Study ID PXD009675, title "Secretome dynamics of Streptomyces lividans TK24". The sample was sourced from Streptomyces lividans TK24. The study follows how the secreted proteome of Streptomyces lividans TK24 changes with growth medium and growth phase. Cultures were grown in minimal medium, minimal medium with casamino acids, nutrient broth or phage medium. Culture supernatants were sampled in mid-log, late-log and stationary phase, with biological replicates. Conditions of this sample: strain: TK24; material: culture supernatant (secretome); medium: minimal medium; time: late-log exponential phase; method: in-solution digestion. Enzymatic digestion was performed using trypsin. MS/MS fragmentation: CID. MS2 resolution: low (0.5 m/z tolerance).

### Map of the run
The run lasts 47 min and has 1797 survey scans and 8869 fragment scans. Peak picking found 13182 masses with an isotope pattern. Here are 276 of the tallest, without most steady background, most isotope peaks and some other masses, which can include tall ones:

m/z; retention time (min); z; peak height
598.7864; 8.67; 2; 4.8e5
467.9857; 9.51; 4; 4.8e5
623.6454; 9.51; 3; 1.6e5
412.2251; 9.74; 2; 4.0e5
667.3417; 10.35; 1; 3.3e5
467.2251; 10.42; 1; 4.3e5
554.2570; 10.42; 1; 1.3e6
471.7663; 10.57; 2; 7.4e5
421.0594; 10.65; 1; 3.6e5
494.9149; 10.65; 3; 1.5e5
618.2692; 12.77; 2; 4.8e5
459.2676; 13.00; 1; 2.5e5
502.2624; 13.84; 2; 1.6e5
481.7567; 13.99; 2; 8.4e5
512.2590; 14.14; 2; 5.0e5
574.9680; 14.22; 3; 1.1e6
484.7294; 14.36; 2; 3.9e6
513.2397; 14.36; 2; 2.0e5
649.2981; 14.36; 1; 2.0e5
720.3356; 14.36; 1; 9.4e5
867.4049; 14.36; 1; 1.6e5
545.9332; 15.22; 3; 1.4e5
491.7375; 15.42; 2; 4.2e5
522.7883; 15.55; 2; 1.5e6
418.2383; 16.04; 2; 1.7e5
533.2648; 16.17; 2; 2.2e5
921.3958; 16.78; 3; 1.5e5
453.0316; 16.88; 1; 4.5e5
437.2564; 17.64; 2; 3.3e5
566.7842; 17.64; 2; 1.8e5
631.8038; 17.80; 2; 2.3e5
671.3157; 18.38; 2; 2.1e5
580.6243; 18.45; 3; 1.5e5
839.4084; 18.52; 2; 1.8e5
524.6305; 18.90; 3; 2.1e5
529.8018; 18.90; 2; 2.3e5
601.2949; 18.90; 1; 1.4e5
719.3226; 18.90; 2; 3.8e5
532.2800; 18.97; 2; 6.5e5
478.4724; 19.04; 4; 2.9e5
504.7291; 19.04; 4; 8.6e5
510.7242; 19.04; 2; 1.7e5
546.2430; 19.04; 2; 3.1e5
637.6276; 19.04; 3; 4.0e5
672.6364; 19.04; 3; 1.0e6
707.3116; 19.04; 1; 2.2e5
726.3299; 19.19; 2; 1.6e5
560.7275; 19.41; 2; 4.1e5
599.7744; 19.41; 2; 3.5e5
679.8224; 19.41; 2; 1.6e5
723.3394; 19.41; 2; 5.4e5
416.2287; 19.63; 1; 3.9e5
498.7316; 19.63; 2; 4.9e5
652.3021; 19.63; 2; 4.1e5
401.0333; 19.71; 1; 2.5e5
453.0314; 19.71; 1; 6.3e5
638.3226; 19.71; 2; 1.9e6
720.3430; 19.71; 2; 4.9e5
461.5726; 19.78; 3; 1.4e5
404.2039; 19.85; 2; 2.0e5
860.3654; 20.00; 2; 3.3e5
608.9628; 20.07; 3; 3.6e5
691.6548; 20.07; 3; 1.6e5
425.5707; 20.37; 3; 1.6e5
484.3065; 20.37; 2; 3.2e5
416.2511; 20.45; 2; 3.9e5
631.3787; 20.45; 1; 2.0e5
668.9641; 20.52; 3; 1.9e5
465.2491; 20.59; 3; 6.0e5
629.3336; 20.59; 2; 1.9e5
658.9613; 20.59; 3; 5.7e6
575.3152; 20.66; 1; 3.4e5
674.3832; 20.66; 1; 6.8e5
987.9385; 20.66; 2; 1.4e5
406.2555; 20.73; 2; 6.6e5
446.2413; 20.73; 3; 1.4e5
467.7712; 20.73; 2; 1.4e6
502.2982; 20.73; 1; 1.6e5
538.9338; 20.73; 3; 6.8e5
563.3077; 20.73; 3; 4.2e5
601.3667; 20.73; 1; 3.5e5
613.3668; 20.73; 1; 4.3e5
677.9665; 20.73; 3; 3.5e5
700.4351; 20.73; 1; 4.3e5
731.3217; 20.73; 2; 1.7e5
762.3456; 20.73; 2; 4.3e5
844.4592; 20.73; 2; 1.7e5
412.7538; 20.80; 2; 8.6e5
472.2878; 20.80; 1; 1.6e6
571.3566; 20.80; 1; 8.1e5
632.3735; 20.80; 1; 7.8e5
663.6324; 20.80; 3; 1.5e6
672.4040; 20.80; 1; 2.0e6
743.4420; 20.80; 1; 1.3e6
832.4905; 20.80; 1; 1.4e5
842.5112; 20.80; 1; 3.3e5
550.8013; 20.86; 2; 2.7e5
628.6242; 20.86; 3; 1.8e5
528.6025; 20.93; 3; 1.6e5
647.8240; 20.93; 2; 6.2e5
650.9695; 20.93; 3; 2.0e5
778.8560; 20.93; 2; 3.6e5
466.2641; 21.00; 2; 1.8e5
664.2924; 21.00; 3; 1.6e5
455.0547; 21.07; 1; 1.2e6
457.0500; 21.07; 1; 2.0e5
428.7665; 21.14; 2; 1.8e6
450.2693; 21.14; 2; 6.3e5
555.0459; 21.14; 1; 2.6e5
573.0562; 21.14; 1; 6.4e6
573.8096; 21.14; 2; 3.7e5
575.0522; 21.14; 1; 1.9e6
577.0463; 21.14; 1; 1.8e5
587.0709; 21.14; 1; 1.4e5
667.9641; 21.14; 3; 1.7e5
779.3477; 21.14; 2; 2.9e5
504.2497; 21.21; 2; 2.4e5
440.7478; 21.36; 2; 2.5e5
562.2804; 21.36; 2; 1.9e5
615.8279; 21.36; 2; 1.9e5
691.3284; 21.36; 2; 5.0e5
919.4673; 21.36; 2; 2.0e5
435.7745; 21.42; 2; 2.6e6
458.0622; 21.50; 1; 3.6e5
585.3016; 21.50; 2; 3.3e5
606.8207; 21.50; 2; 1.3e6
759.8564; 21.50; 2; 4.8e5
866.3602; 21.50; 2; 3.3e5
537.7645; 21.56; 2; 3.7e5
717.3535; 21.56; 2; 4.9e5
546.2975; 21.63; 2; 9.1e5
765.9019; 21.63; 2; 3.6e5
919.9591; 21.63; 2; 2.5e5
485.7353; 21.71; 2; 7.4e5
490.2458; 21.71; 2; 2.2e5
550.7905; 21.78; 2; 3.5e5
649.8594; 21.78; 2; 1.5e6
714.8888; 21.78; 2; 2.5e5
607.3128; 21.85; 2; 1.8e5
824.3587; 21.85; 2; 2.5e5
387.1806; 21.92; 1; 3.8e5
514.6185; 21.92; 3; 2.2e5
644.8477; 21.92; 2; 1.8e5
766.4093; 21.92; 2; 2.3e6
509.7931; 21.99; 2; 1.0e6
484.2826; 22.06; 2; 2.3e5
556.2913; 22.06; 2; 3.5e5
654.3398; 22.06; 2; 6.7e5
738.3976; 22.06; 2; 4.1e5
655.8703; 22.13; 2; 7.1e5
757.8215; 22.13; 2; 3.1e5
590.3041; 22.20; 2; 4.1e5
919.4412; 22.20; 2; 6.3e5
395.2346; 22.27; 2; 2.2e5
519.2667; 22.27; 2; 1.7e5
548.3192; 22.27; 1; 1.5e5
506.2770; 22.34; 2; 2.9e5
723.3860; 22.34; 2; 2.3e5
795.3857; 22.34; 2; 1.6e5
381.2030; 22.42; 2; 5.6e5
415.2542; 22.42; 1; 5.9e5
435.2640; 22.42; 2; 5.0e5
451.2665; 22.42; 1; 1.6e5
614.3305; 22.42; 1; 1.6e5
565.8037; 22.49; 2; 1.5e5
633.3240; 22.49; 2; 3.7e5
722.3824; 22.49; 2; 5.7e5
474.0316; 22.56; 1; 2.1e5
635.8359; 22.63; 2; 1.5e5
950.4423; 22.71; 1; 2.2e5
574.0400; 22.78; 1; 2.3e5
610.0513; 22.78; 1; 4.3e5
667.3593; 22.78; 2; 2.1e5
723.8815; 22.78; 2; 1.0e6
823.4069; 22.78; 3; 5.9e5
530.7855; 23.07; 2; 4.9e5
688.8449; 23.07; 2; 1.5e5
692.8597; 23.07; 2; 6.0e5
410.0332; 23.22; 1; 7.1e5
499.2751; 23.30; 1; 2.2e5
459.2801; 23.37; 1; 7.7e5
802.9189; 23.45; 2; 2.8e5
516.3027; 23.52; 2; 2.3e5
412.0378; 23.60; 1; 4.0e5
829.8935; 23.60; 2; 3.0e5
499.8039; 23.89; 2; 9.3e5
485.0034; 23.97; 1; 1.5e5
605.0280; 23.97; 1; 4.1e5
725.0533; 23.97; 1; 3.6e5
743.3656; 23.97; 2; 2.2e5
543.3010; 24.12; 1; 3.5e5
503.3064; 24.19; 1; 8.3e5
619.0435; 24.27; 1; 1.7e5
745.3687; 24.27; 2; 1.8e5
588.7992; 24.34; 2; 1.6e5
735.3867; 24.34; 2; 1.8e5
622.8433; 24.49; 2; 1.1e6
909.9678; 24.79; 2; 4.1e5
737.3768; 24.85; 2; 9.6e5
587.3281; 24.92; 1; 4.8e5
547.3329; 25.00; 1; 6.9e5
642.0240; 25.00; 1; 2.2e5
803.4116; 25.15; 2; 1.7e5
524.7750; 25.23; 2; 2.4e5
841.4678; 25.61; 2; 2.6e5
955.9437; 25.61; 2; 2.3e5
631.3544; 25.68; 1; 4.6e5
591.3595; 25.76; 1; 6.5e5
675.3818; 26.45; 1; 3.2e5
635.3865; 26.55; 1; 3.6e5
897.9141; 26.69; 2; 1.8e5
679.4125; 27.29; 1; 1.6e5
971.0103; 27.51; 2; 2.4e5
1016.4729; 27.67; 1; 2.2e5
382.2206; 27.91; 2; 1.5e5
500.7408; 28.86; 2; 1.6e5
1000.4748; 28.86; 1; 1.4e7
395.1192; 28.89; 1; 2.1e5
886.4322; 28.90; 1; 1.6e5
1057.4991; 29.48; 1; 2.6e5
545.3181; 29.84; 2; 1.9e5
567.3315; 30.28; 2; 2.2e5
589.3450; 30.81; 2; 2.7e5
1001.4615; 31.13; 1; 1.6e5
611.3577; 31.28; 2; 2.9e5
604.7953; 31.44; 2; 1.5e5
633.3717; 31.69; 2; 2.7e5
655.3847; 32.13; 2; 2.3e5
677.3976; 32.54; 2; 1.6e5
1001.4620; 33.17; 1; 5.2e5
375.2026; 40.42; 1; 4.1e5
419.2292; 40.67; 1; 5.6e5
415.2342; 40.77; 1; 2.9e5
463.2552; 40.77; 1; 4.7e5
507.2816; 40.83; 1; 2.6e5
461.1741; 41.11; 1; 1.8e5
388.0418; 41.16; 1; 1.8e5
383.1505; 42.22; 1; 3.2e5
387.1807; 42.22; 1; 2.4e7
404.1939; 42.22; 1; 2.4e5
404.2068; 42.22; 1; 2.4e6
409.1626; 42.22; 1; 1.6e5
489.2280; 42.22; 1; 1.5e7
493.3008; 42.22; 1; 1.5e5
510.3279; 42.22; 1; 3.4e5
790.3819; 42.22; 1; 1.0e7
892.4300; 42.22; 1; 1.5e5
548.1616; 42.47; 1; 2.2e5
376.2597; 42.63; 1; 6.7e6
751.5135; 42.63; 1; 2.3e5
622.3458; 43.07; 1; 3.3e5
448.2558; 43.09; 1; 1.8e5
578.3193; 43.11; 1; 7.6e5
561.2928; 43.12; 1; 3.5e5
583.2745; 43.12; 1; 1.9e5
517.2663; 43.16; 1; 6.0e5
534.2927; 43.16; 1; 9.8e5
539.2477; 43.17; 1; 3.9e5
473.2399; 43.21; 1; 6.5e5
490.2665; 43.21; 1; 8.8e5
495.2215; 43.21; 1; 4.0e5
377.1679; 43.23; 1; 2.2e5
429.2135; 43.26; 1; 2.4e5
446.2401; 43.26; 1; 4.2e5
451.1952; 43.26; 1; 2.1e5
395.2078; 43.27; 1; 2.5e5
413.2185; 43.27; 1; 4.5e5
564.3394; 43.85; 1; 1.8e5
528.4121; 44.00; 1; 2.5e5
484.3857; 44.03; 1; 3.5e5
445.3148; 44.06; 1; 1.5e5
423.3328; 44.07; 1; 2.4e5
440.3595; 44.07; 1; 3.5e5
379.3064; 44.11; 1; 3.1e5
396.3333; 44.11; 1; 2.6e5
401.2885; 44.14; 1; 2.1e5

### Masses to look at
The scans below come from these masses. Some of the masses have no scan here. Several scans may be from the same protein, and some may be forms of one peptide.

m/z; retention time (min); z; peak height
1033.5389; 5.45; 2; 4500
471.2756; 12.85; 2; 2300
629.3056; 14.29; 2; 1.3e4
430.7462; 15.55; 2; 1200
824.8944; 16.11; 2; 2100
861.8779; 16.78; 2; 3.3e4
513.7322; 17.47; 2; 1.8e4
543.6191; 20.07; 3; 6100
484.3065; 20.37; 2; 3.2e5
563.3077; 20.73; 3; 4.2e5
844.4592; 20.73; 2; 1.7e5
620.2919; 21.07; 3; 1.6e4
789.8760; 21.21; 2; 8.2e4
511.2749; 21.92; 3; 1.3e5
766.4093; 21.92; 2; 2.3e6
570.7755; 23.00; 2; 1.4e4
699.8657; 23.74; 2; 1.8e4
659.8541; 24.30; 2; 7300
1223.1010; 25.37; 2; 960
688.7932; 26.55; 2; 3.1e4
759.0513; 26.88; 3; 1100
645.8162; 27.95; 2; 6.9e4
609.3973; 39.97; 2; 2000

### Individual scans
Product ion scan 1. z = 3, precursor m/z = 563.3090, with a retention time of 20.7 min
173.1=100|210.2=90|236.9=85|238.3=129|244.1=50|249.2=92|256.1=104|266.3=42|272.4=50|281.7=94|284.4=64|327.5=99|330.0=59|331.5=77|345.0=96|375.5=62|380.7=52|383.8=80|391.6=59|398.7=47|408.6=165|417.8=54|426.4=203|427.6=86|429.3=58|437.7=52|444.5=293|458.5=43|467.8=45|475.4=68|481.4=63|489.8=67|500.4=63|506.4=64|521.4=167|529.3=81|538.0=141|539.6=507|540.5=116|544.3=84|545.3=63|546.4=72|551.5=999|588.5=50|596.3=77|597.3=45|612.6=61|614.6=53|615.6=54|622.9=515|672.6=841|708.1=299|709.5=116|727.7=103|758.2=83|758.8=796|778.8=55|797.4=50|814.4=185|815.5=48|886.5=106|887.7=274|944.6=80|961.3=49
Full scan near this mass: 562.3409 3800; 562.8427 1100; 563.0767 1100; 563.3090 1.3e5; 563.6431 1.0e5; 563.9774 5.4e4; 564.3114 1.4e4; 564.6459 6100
Proposed peptides:
1. ATTAVIGLSGTQGAERR (near certain)
Source protein: Secreted esterase (SLIV_05470, A0ABM5QWC5)
Fragment matches: 173.1 b2, 256.1 b3-H2O, 266.3 y4++, 426.4 b5-H2O, 437.7 y8++, 481.4 y9++, 538.0 y10++, 539.6 y16+++, 588.5 y5, 596.3 b7-H2O, 622.9 y12++, 672.6 y13++, 708.1 y14++, 709.5 b8-H2O, 758.8 y15++, 814.4 b9, 815.5 b9 M+1, 961.3 y9

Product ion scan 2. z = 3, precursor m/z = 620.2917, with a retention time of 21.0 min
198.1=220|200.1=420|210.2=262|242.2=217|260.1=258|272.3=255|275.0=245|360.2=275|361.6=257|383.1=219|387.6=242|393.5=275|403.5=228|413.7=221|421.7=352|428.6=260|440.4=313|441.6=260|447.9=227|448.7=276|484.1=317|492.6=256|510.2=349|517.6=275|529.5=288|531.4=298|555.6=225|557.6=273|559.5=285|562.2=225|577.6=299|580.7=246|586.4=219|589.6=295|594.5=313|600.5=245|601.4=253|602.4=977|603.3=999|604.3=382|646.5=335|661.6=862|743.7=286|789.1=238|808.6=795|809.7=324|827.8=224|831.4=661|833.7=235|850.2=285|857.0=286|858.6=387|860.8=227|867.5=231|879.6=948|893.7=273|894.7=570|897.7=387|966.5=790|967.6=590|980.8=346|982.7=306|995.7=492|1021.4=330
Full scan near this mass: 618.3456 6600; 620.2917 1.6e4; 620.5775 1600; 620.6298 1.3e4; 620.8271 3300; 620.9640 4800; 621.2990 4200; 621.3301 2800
Proposed peptides:
1. SGNDAVHVLSAM[Oxidation]NDGVEK (toss-up)
Source protein: D-alanyl-D-alanine carboxypeptidase (SLIV_14135, A0ABN4DXI0), if the peptide is right
Fragment matches: 242.2 b3-NH3, 440.4 y8++, 484.1 y9++, 517.6 b11-H2O++, 529.5 y5-H2O, 661.6 y6, 743.7 y14++, 808.6 y7, 809.7 y7 M+1, 857.0 b17++, 879.6 y8, 893.7 b9, 966.5 y9, 967.6 y9 M+1, 980.8 b10

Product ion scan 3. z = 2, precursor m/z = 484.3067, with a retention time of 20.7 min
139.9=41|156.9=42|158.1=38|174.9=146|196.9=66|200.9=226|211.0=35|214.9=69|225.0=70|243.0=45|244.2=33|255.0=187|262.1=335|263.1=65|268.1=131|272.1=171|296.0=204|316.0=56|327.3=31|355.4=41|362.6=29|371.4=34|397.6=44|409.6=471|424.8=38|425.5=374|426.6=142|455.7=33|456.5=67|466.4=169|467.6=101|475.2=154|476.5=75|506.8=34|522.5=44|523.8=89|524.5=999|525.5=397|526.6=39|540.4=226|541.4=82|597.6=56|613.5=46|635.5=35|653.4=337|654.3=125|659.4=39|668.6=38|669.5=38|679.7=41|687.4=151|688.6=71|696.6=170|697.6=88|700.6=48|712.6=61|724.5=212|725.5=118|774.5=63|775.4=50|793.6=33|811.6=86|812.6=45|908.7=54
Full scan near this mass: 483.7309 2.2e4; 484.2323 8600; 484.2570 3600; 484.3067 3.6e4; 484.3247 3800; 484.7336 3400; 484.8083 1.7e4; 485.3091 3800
Proposed peptides:
1. RVVEIVPR (near certain)
Source protein: Secreted esterase (SLIV_05470, A0ABM5QWC5)
Fragment matches: 174.9 y1, 255.0 y2-NH3, 272.1 y2, 327.3 a3, 355.4 b3, 371.4 y3, 475.2 precursor-H2O++, 597.6 b5, 613.5 y5, 696.6 b6, 697.6 b6 M+1, 811.6 y7, 812.6 y7 M+1

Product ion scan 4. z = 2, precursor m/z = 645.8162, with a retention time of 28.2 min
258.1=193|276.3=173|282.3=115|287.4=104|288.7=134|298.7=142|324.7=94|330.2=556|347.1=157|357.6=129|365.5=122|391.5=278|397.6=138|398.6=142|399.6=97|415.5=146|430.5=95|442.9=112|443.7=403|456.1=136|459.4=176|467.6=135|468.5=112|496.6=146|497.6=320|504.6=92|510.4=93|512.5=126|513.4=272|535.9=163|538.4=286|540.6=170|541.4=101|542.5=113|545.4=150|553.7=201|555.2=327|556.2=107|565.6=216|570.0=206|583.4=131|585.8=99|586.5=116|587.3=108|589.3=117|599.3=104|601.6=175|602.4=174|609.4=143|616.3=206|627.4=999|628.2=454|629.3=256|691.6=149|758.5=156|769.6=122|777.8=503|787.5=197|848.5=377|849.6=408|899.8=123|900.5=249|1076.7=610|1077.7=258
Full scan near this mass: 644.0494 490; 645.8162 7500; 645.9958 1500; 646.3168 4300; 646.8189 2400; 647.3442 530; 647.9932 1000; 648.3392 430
Proposed peptides:
1. VDDLASWIDEK (near certain)
Source protein: Secreted esterase (SLIV_05470, A0ABM5QWC5)
Fragment matches: 276.3 y2, 330.2 b3, 391.5 y3, 504.6 y4, 583.4 b6-H2O, 601.6 b6, 769.6 b7-H2O, 777.8 y6, 787.5 b7, 848.5 y7, 900.5 b8, 1076.7 y9, 1077.7 y9 M+1

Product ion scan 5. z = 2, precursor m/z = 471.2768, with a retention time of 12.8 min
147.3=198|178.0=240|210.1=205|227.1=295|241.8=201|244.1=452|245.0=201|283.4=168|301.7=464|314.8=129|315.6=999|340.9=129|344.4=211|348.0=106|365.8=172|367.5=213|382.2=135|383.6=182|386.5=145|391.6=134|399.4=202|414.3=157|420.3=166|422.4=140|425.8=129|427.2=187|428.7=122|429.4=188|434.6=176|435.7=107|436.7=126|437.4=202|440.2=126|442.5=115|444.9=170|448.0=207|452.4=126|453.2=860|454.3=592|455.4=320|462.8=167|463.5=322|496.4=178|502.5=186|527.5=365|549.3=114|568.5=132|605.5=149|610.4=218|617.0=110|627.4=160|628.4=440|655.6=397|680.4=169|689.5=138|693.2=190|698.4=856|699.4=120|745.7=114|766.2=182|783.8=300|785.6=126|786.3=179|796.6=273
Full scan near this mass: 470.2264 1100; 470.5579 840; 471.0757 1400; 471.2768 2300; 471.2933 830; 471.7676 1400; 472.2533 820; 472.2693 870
Proposed peptides:
1. TGQQVLAPK (near certain)
Source protein: Sugar-binding protein (SLIV_24355, A0ABN4E3T8)
Fragment matches: 147.3 y1, 244.1 y2, 496.4 b5-H2O, 527.5 y5, 610.4 b6-NH3, 627.4 b6, 655.6 y6, 698.4 b7, 699.4 b7 M+1

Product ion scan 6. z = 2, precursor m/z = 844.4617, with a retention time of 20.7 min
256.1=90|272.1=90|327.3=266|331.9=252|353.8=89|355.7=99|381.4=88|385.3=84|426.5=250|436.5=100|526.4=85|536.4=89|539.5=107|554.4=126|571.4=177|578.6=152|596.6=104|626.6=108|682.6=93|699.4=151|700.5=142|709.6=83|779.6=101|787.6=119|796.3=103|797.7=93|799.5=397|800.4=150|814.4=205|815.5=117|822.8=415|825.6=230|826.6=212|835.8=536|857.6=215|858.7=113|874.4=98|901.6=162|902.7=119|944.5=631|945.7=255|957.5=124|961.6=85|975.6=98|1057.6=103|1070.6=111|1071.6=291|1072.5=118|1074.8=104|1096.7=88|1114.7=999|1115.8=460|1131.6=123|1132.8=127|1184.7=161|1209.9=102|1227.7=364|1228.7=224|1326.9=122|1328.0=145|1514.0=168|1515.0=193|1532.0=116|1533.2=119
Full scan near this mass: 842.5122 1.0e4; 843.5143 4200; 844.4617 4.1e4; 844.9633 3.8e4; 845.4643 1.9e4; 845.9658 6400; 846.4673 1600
Proposed peptides:
1. ATTAVIGLSGTQGAERR (very likely)
Source protein: Secreted esterase (SLIV_05470, A0ABM5QWC5)
Fragment matches: 256.1 b3-H2O, 327.3 b4-H2O, 539.5 b6-H2O, 571.4 y5-NH3, 709.6 b8-H2O, 799.5 y7-H2O, 800.4 y7-H2O M+1, 814.4 b9, 815.5 b9 M+1, 835.8 precursor-H2O++, 874.4 y8, 944.5 y9-NH3 or a11, 961.6 y9, 1057.6 y10-NH3, 1074.8 y10, 1114.7 y11-NH3, 1115.8 y11-NH3 M+1, 1131.6 y11, 1227.7 y12-NH3, 1514.0 b16, 1515.0 b16 M+1

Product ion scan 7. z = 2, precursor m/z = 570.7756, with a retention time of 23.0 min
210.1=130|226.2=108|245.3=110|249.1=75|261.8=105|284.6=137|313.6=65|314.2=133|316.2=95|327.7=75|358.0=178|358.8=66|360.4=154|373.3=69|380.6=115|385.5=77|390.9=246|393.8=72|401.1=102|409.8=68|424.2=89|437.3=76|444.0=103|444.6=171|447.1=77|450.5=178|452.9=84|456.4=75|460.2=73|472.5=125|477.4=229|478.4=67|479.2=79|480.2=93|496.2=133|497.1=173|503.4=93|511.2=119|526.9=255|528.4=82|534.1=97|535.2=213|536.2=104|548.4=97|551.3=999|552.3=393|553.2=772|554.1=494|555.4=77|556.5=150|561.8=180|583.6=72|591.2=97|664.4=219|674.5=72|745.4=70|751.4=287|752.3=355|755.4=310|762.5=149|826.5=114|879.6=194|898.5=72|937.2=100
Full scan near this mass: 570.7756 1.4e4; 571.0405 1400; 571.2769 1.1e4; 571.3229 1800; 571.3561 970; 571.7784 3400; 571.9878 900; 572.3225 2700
Proposed peptides:
1. FNQSLGDFGR (near certain)
Source protein: LytR family transcriptional regulator (SLIV_22470, A0ABM5R563)
Fragment matches: 373.3 b3-NH3, 460.2 b4-NH3, 477.4 b4, 478.4 b4 M+1, 551.3 y5, 552.3 y5 M+1, 561.8 precursor-H2O++, 664.4 y6, 745.4 b7-NH3, 751.4 y7, 762.5 b7, 879.6 y8

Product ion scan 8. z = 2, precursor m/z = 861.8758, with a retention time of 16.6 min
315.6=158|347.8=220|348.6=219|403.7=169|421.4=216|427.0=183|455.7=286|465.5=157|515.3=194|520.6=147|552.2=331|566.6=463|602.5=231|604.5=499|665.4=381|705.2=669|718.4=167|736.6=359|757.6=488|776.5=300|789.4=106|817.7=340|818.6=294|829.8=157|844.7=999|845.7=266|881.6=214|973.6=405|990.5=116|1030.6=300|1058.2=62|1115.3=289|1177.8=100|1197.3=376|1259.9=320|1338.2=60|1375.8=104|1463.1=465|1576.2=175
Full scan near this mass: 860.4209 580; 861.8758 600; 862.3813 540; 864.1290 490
Proposed peptides:
1. DGAAAC[Carbamidomethyl]M[Oxidation]GDTGGPVVSGGK (very likely)
Source protein: Secreted esterase (SLIV_05470, A0ABM5QWC5)
Fragment matches: 348.6 y4, 665.4 a7, 705.2 y15++, 757.6 y9, 973.6 y11, 1030.6 y12, 1177.8 y13, 1375.8 b15

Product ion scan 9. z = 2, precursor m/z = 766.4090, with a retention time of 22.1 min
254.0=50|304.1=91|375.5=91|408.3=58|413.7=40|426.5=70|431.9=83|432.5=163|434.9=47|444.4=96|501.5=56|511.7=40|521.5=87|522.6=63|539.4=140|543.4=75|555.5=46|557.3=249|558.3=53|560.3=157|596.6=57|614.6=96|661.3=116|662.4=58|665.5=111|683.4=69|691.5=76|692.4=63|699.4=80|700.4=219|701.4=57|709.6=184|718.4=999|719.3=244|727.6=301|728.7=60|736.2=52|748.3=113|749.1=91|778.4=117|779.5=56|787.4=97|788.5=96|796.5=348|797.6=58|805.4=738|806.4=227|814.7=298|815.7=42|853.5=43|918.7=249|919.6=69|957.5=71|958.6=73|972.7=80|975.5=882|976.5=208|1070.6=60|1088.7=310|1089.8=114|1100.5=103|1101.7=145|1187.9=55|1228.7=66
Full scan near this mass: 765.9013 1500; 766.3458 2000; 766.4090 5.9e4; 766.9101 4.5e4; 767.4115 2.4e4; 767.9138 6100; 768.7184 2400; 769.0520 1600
Relative to scan 6, the neutral mass is about 156.11 Da lighter. The peaks in common include scan 6's b9. Moved by the same mass: scan 6's y8 to 718.4 (y7 here), y9 to 805.4 (y8 here), y10 to 918.7 (y9 here), y11 to 975.5 (y10 here).
Proposed peptides:
1. ATTAVIGLSGTQGAER (near certain)
Source protein: Secreted esterase (SLIV_05470, A0ABM5QWC5)
Fragment matches: 304.1 y2, 444.4 b5, 539.4 b6-H2O, 543.4 y5-NH3, 557.3 b6, 558.3 b6 M+1, 560.3 y5, 596.6 b7-H2O, 614.6 b7, 661.3 y6, 662.4 y6 M+1, 699.4 a8, 700.4 y7-H2O, 709.6 b8-H2O, 718.4 y7, 719.3 y7 M+1, 727.6 b8, 728.7 b8 M+1, 787.4 y8-H2O, 796.5 b9-H2O, 797.6 b9-H2O M+1, 805.4 y8, 806.4 y8 M+1, 814.7 b9, 815.7 b9 M+1, 853.5 b10-H2O, 918.7 y9, 919.6 y9 M+1, 957.5 y10-H2O, 958.6 y10-NH3, 972.7 b11, 975.5 y10, 976.5 y10 M+1, 1070.6 y11-H2O, 1088.7 y11, 1089.8 y11 M+1, 1100.5 b12, 1228.7 b14

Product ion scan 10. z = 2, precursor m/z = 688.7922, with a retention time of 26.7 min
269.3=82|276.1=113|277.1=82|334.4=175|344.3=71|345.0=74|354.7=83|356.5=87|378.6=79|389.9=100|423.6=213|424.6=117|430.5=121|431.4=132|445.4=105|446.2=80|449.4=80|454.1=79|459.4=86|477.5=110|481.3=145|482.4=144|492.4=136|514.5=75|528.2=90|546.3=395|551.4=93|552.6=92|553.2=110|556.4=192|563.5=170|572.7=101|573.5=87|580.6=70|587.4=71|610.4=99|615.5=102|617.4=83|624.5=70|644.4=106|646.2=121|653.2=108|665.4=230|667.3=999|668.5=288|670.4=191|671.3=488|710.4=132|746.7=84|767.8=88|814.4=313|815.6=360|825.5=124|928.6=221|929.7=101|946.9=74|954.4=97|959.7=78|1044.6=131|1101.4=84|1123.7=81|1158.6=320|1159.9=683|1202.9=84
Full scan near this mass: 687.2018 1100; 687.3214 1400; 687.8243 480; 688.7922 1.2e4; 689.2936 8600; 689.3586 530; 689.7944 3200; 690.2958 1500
Proposed peptides:
1. AFDDNFDEFTR (near certain)
Source protein: ESAT-6-like protein (SLIV_15730, A0ABN4DSJ7)
Fragment matches: 276.1 y2, 334.4 b3 or y5++, 423.6 y3, 431.4 b4-H2O, 449.4 b4, 546.3 b5-NH3, 563.5 b5, 667.3 y5, 668.5 y5 M+1, 710.4 b6, 814.4 y6, 825.5 b7, 928.6 y7, 929.7 y7 M+1, 954.4 b8, 1101.4 b9, 1158.6 y9

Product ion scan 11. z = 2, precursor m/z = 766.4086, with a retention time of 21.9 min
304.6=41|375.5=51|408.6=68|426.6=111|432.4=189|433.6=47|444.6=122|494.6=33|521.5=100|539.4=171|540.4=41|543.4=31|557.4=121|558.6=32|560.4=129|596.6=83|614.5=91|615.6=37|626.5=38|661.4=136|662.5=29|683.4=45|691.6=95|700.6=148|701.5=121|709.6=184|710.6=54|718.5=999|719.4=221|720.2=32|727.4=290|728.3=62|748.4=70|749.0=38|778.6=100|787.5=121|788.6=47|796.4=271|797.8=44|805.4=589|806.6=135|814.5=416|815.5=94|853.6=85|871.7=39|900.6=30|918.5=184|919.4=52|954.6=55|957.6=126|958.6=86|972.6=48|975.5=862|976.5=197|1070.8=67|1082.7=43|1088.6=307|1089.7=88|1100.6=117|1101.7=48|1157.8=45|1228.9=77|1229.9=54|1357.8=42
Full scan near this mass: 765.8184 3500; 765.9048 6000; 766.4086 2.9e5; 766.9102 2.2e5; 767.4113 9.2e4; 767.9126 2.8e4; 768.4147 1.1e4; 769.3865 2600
The same precursor as scan 9 and at about the same time. Recurring here: that scan's b12, y5, y6, y7, y8, y9, y10 and y11.
Proposed peptides:
1. ATTAVIGLSGTQGAER (near certain)
Source protein: Secreted esterase (SLIV_05470, A0ABM5QWC5)
Fragment matches: 432.4 y4, 433.6 y4 M+1, 539.4 b6-H2O, 557.4 b6, 560.4 y5, 614.5 b7, 615.6 b7 M+1, 661.4 y6, 662.5 y6 M+1, 718.5 y7, 719.4 y7 M+1, 727.4 b8, 728.3 b8 M+1, 796.4 b9-H2O, 805.4 y8, 806.6 y8 M+1, 814.5 b9, 815.5 b9 M+1, 853.6 b10-H2O, 900.6 y9-H2O, 918.5 y9, 919.4 y9 M+1, 954.6 b11-H2O, 957.6 y10-H2O, 958.6 y10-H2O M+1, 972.6 b11, 975.5 y10, 976.5 y10 M+1, 1082.7 b12-H2O, 1088.6 y11, 1089.7 y11 M+1, 1100.6 b12, 1101.7 b12 M+1, 1157.8 b13, 1357.8 b15

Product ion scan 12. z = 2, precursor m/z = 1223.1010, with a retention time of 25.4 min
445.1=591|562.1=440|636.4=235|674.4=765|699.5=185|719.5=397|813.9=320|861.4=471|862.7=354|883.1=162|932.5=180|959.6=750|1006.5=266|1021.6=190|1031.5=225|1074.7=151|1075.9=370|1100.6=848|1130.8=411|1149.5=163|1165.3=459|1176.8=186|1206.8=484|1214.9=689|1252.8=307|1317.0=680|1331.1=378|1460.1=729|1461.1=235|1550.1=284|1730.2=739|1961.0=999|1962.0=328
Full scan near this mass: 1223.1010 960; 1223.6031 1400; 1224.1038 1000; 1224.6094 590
Proposed peptides: no peptide assigned

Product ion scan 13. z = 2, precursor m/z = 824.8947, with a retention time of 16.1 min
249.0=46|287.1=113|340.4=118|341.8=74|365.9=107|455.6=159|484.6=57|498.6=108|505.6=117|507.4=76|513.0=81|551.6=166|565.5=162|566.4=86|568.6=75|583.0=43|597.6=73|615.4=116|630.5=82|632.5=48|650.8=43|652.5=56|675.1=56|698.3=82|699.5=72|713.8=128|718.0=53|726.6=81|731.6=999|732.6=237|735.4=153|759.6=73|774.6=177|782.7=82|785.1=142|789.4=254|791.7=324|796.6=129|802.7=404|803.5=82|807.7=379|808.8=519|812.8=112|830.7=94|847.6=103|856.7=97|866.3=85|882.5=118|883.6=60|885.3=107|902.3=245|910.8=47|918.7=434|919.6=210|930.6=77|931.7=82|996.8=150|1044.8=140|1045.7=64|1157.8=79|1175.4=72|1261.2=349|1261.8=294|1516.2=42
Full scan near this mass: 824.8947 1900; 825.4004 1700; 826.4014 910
Proposed peptides:
1. SSTLSENQAPETGTAR (likely)
Source protein: Pyridoxal 5'-phosphate synthase subunit PdxS (pdxS, A0ABN4E006), if the peptide is right
Fragment matches: 505.6 y5, 731.6 y7, 732.6 y7 M+1, 802.7 y8, 803.5 y8 M+1, 830.7 b8-NH3, 847.6 b8, 918.7 b9, 919.6 b9 M+1, 930.6 y9, 1044.8 y10, 1045.7 y10 M+1

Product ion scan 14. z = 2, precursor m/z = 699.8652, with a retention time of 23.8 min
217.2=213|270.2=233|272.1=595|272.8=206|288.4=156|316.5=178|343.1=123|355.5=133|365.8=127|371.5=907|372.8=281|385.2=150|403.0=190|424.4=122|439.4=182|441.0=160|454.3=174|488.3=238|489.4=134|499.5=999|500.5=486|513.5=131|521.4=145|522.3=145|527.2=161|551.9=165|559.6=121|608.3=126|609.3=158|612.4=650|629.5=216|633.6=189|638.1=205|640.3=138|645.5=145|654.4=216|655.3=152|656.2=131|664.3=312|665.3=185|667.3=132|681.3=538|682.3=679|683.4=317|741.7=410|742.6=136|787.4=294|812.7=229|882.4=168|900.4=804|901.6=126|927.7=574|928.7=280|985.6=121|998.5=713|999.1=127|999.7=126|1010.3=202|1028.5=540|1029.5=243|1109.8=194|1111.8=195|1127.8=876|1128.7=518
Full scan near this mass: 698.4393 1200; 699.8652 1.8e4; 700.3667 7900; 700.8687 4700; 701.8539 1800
Proposed peptides:
1. SEALADAELQVPR (near certain)
Source protein: Pyrrolo-quinoline quinone repeat domain-containing protein (SLIV_05320, A0ABN4DLH5)
Fragment matches: 217.2 b2, 270.2 b3-H2O, 272.1 y2, 288.4 b3, 371.5 y3 or y6++, 454.3 b5-H2O, 499.5 y4, 612.4 y5, 640.3 b7-H2O, 741.7 y6, 742.6 y6 M+1, 787.4 b8, 812.7 y7, 900.4 b9, 927.7 y8, 928.7 y8 M+1, 998.5 y9, 1028.5 b10, 1029.5 b10 M+1, 1109.8 b11-H2O, 1111.8 y10, 1127.8 b11, 1128.7 b11 M+1

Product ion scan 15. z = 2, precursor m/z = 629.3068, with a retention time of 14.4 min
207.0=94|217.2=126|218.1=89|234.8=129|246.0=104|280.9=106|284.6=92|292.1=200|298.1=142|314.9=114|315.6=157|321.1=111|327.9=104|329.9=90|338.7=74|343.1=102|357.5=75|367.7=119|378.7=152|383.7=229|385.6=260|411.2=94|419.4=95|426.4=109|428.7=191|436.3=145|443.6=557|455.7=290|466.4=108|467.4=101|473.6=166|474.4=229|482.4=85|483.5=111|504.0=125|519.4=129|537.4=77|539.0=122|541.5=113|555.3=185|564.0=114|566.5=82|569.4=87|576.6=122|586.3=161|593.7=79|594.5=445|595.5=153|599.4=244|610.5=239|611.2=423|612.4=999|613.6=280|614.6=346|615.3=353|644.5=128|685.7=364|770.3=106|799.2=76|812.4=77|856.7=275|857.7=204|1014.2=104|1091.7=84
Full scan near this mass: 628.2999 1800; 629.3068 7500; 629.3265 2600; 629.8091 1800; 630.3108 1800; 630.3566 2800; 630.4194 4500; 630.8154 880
Proposed peptides:
1. SENAGNAPADIAK (near certain)
Source protein: LytR family transcriptional regulator (SLIV_22470, A0ABM5R563)
Fragment matches: 217.2 b2, 555.3 b6-H2O, 614.6 y6, 644.5 b7, 685.7 y7, 812.4 b9, 856.7 y9

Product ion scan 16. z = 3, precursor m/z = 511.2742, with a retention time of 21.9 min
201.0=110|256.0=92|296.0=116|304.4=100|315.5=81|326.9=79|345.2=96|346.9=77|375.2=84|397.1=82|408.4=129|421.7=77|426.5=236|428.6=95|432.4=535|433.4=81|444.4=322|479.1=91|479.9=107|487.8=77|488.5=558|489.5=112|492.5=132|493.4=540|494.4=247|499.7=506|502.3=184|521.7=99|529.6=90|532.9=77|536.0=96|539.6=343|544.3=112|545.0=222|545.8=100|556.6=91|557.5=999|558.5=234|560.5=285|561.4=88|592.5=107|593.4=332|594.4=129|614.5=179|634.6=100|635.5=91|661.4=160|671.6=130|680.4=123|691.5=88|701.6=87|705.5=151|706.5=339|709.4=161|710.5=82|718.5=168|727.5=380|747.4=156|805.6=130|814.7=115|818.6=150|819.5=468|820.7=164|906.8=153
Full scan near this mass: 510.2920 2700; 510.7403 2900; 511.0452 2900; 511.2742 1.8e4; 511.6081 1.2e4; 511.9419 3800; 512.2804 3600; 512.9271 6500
The same neutral mass as scan 11, at another charge and at about the same time. The peaks in common include that scan's b6, b7, b8, b9, y4, y5, y6 and y7.
Proposed peptides:
1. ATTAVIGLSGTQGAER (near certain)
Source protein: Secreted esterase (SLIV_05470, A0ABM5QWC5)
Fragment matches: 304.4 y2, 432.4 y4, 433.4 y4 M+1, 444.4 b5, 488.5 y10++, 539.6 b6-H2O, 545.0 y11++, 557.5 b6, 558.5 b6 M+1, 560.5 y5, 561.4 y5 M+1, 614.5 b7, 661.4 y6, 718.5 y7, 727.5 b8, 814.7 b9

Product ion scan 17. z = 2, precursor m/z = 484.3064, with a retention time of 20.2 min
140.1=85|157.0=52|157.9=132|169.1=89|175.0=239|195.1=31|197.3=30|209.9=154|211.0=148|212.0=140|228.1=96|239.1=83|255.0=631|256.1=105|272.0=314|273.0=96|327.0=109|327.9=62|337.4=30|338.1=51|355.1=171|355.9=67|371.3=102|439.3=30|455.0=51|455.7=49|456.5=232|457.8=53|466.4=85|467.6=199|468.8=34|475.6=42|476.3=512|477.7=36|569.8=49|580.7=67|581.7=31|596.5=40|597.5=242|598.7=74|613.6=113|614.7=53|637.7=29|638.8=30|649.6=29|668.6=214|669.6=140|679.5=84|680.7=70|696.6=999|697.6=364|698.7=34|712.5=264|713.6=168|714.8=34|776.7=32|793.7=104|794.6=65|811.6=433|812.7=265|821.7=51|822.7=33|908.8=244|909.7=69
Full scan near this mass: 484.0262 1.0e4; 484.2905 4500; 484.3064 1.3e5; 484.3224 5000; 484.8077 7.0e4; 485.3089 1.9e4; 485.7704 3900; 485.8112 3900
Same precursor as scan 3. The peaks in common include scan 3's b5, b6, y1, y2, y3, y5 and y7.
Proposed peptides:
1. RVVEIVPR (near certain)
Source protein: Secreted esterase (SLIV_05470, A0ABM5QWC5)
Fragment matches: 175.0 y1, 239.1 b2-NH3, 272.0 y2, 337.4 b3-H2O, 371.3 y3, 466.4 b4-H2O, 475.6 precursor-H2O++, 596.5 y5-NH3, 597.5 b5, 598.7 b5 M+1, 613.6 y5, 614.7 y5 M+1, 668.6 a6, 679.5 b6-NH3, 696.6 b6, 697.6 b6 M+1, 712.5 y6, 776.7 b7-NH3, 793.7 b7, 811.6 y7, 812.7 y7 M+1

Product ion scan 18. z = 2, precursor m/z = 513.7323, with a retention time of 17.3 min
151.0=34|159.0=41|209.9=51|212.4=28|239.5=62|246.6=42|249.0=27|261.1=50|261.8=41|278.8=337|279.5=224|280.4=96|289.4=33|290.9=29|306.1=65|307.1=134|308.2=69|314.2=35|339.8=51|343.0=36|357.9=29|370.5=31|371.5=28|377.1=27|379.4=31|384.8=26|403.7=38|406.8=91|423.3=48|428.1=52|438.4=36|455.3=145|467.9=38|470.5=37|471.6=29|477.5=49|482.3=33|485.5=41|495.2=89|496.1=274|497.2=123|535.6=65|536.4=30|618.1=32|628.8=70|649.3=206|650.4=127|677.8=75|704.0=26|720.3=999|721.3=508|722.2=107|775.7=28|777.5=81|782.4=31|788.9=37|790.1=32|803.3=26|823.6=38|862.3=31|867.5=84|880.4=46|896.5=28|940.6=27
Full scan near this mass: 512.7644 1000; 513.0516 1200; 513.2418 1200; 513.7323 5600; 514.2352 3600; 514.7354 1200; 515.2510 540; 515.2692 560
Proposed peptides: none found

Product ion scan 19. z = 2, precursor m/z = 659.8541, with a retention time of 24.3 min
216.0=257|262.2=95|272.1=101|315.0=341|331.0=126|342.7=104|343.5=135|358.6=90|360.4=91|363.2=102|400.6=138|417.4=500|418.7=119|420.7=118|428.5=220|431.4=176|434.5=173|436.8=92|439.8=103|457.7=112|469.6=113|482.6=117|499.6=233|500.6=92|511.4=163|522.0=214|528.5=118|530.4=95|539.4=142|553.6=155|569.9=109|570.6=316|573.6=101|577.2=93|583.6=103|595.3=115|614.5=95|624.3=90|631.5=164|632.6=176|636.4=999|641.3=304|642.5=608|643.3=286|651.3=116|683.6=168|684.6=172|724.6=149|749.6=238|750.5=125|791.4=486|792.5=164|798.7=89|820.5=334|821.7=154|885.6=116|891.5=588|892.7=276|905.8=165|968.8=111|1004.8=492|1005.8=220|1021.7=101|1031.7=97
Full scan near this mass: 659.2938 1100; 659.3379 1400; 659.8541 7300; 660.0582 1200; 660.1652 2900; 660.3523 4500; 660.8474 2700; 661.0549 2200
Proposed peptides:
1. TNVIAALDSTTGR (near certain)
Source protein: Pyrrolo-quinoline quinone repeat domain-containing protein (SLIV_05320, A0ABN4DLH5)
Fragment matches: 417.4 y4-NH3, 428.5 b4, 434.5 y4, 482.6 b5-NH3, 499.6 b5, 500.6 b5 M+1, 570.6 b6, 636.4 y6, 651.3 precursor-H2O++, 683.6 b7, 749.6 y7, 750.5 y7 M+1, 798.7 b8, 820.5 y8, 885.6 b9, 891.5 y9, 892.7 y9 M+1, 968.8 b10-H2O, 1004.8 y10, 1005.8 y10 M+1

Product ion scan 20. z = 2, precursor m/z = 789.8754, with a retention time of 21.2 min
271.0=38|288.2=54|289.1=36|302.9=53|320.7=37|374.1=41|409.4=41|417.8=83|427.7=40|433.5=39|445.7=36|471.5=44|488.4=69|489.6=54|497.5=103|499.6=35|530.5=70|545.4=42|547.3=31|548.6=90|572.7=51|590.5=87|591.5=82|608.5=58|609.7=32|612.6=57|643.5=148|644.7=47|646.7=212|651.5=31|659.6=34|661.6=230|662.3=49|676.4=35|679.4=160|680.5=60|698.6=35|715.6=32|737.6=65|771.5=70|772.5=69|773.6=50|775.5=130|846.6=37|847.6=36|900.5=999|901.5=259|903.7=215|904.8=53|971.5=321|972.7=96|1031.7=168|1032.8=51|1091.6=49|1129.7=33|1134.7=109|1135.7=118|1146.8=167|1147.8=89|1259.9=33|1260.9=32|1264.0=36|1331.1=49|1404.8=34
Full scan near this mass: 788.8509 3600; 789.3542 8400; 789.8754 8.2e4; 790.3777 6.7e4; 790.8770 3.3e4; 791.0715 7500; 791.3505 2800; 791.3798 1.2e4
Proposed peptides:
1. TTLEYAPDQADQAR (very likely)
Source protein: LytR family transcriptional regulator (SLIV_22470, A0ABM5R563)
Fragment matches: 288.2 a3, 590.5 b5-H2O, 608.5 b5, 651.5 a6, 661.6 b6-H2O, 679.4 b6, 680.5 b6 M+1, 900.5 y8, 901.5 y8 M+1, 971.5 y9, 1134.7 y10, 1404.8 b13

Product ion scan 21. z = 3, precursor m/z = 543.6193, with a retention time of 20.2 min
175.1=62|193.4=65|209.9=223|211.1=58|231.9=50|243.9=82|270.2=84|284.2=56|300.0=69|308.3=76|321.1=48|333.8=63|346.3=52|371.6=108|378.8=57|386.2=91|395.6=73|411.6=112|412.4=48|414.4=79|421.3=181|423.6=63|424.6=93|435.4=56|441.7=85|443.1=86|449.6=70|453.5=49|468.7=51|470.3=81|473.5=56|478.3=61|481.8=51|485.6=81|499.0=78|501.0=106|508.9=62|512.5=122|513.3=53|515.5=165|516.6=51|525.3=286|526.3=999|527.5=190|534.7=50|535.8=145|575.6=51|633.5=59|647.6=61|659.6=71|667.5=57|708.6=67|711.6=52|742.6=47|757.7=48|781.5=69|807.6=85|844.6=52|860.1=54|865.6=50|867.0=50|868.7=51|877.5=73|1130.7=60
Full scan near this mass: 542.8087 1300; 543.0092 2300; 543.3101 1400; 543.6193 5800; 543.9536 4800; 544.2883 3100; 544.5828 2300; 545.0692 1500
Proposed peptides:
1. NGM[Oxidation]TRGGAGLVRGPGGR (near certain)
Source protein: Uncharacterized protein (SLIV_09990, A0ABN4DT68)
Fragment matches: 175.1 y1, 386.2 y4, 443.1 y5, 470.3 y10++, 485.6 b16+++, 499.0 y11++, 868.7 y9

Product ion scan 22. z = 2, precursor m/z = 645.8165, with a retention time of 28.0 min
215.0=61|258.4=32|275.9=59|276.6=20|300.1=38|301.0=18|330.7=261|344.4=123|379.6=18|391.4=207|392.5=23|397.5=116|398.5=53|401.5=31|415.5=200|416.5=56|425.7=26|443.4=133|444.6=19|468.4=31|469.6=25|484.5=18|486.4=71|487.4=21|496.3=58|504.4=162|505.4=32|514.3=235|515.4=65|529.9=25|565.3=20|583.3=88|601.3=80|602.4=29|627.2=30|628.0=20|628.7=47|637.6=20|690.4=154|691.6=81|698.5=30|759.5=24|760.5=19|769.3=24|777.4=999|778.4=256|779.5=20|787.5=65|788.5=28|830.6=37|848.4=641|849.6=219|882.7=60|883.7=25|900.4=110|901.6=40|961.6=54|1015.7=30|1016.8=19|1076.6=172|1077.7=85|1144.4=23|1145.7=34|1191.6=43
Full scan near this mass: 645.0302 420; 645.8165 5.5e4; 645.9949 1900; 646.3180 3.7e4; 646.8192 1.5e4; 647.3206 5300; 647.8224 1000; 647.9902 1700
The same precursor as scan 4 and at about the same time. Shared peaks include scan 4's b6, b7, b8, y3, y4, y6, y7 and y9.
Proposed peptides:
1. VDDLASWIDEK (near certain)
Source protein: Secreted esterase (SLIV_05470, A0ABM5QWC5)
Fragment matches: 215.0 b2, 391.4 y3, 392.5 y3 M+1, 443.4 b4, 444.6 b4 M+1, 496.3 b5-H2O, 504.4 y4, 505.4 y4 M+1, 514.3 b5, 515.4 b5 M+1, 583.3 b6-H2O, 601.3 b6, 602.4 b6 M+1, 690.4 y5, 769.3 b7-H2O, 777.4 y6, 778.4 y6 M+1, 787.5 b7, 788.5 b7 M+1, 848.4 y7, 900.4 b8, 901.6 b8 M+1, 961.6 y8, 1076.6 y9, 1077.7 y9 M+1, 1144.4 b10, 1191.6 y10

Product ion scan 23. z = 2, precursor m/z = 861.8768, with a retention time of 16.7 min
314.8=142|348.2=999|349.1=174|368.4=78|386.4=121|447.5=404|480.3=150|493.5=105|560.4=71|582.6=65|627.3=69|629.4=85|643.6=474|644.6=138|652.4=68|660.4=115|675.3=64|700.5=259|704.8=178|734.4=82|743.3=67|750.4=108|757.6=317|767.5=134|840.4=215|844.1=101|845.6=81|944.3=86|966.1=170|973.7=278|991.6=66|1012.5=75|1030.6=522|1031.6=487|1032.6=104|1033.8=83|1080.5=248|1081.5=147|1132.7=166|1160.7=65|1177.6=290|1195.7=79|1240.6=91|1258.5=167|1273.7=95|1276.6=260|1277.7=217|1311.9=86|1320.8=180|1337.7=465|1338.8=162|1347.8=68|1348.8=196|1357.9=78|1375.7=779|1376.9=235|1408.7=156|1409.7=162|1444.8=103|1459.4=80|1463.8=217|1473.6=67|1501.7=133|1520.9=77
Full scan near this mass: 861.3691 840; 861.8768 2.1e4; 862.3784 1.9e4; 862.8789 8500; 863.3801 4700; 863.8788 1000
The same precursor as scan 8 and at about the same time. Recurring here: scan 8's b15, y4, y9, y11 and y12.
Proposed peptides:
1. DGAAAC[Carbamidomethyl]M[Oxidation]GDTGGPVVSGGK (near certain)
Source protein: Secreted esterase (SLIV_05470, A0ABM5QWC5)
Fragment matches: 348.2 y4, 368.4 b5-H2O, 386.4 b5, 447.5 y5, 643.6 y7, 644.6 y7 M+1, 675.3 b7-H2O, 700.5 y8, 750.4 b8, 757.6 y9, 973.7 y11, 1012.5 y12-H2O, 1030.6 y12, 1080.5 b12, 1081.5 b12 M+1, 1160.7 y13-NH3, 1177.6 b13 or y13, 1258.5 b14-H2O, 1276.6 b14, 1277.7 b14 M+1, 1320.8 y14-NH3, 1337.7 y14, 1338.8 y14 M+1, 1347.8 a15, 1357.9 b15-H2O, 1375.7 b15, 1376.9 b15 M+1, 1408.7 y15, 1409.7 y15 M+1, 1444.8 b16-H2O, 1501.7 b17-H2O

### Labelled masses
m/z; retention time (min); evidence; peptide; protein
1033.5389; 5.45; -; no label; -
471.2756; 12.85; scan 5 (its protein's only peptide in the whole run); TGQQVLAPK; Sugar-binding protein (A0ABN4E3T8) (rests on one peptide)
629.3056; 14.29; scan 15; SENAGNAPADIAK; LytR family transcriptional regulator (A0ABM5R563)
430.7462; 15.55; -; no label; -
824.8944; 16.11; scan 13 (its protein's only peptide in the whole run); SSTLSENQAPETGTAR (uncertain); pdxS, if the peptide is right (rests on one peptide)
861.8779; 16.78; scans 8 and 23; DGAAAC[Carbamidomethyl]M[Oxidation]GDTGGPVVSGGK; Secreted esterase (A0ABM5QWC5)
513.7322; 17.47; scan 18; no label; -
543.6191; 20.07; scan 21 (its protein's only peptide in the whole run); NGM[Oxidation]TRGGAGLVRGPGGR; Uncharacterized protein (A0ABN4DT68) (rests on one peptide)
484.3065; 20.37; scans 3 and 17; RVVEIVPR; Secreted esterase (A0ABM5QWC5)
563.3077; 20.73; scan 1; ATTAVIGLSGTQGAERR; Secreted esterase (A0ABM5QWC5)
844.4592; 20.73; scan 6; ATTAVIGLSGTQGAERR; Secreted esterase (A0ABM5QWC5)
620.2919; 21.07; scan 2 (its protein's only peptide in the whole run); SGNDAVHVLSAM[Oxidation]NDGVEK (only a guess); D-alanyl-D-alanine carboxypeptidase (A0ABN4DXI0), if the peptide is right (rests on one peptide)
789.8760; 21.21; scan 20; TTLEYAPDQADQAR; LytR family transcriptional regulator (A0ABM5R563)
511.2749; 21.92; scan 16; ATTAVIGLSGTQGAER; Secreted esterase (A0ABM5QWC5)
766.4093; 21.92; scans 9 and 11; ATTAVIGLSGTQGAER; Secreted esterase (A0ABM5QWC5)
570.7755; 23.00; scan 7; FNQSLGDFGR; LytR family transcriptional regulator (A0ABM5R563)
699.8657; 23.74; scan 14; SEALADAELQVPR; Pyrrolo-quinoline quinone repeat domain-containing protein (A0ABN4DLH5)
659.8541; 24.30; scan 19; TNVIAALDSTTGR; Pyrrolo-quinoline quinone repeat domain-containing protein (A0ABN4DLH5)
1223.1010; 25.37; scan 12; no label; -
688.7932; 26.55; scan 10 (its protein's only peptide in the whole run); AFDDNFDEFTR; ESAT-6-like protein (A0ABN4DSJ7) (rests on one peptide)
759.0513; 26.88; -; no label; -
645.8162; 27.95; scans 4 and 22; VDDLASWIDEK; Secreted esterase (A0ABM5QWC5)
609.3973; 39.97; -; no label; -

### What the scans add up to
- Scans 1, 3, 4, 6, 8, 9, 11, 16, 17, 22 and 23: 5 peptides of Secreted esterase (SLIV_05470, A0ABM5QWC5). These scans cover residues 94-117, 188-206 and 236-246 of its 732 residues.
- Scans 7, 15 and 20: 3 peptides of LytR family transcriptional regulator (SLIV_22470, A0ABM5R563). These scans cover residues 221-230 and 477-503 of its 568 residues.
- Scans 14 and 19: 2 peptides of Pyrrolo-quinoline quinone repeat domain-containing protein (SLIV_05320, A0ABN4DLH5). These scans cover residues 205-217 and 345-357 of its 424 residues.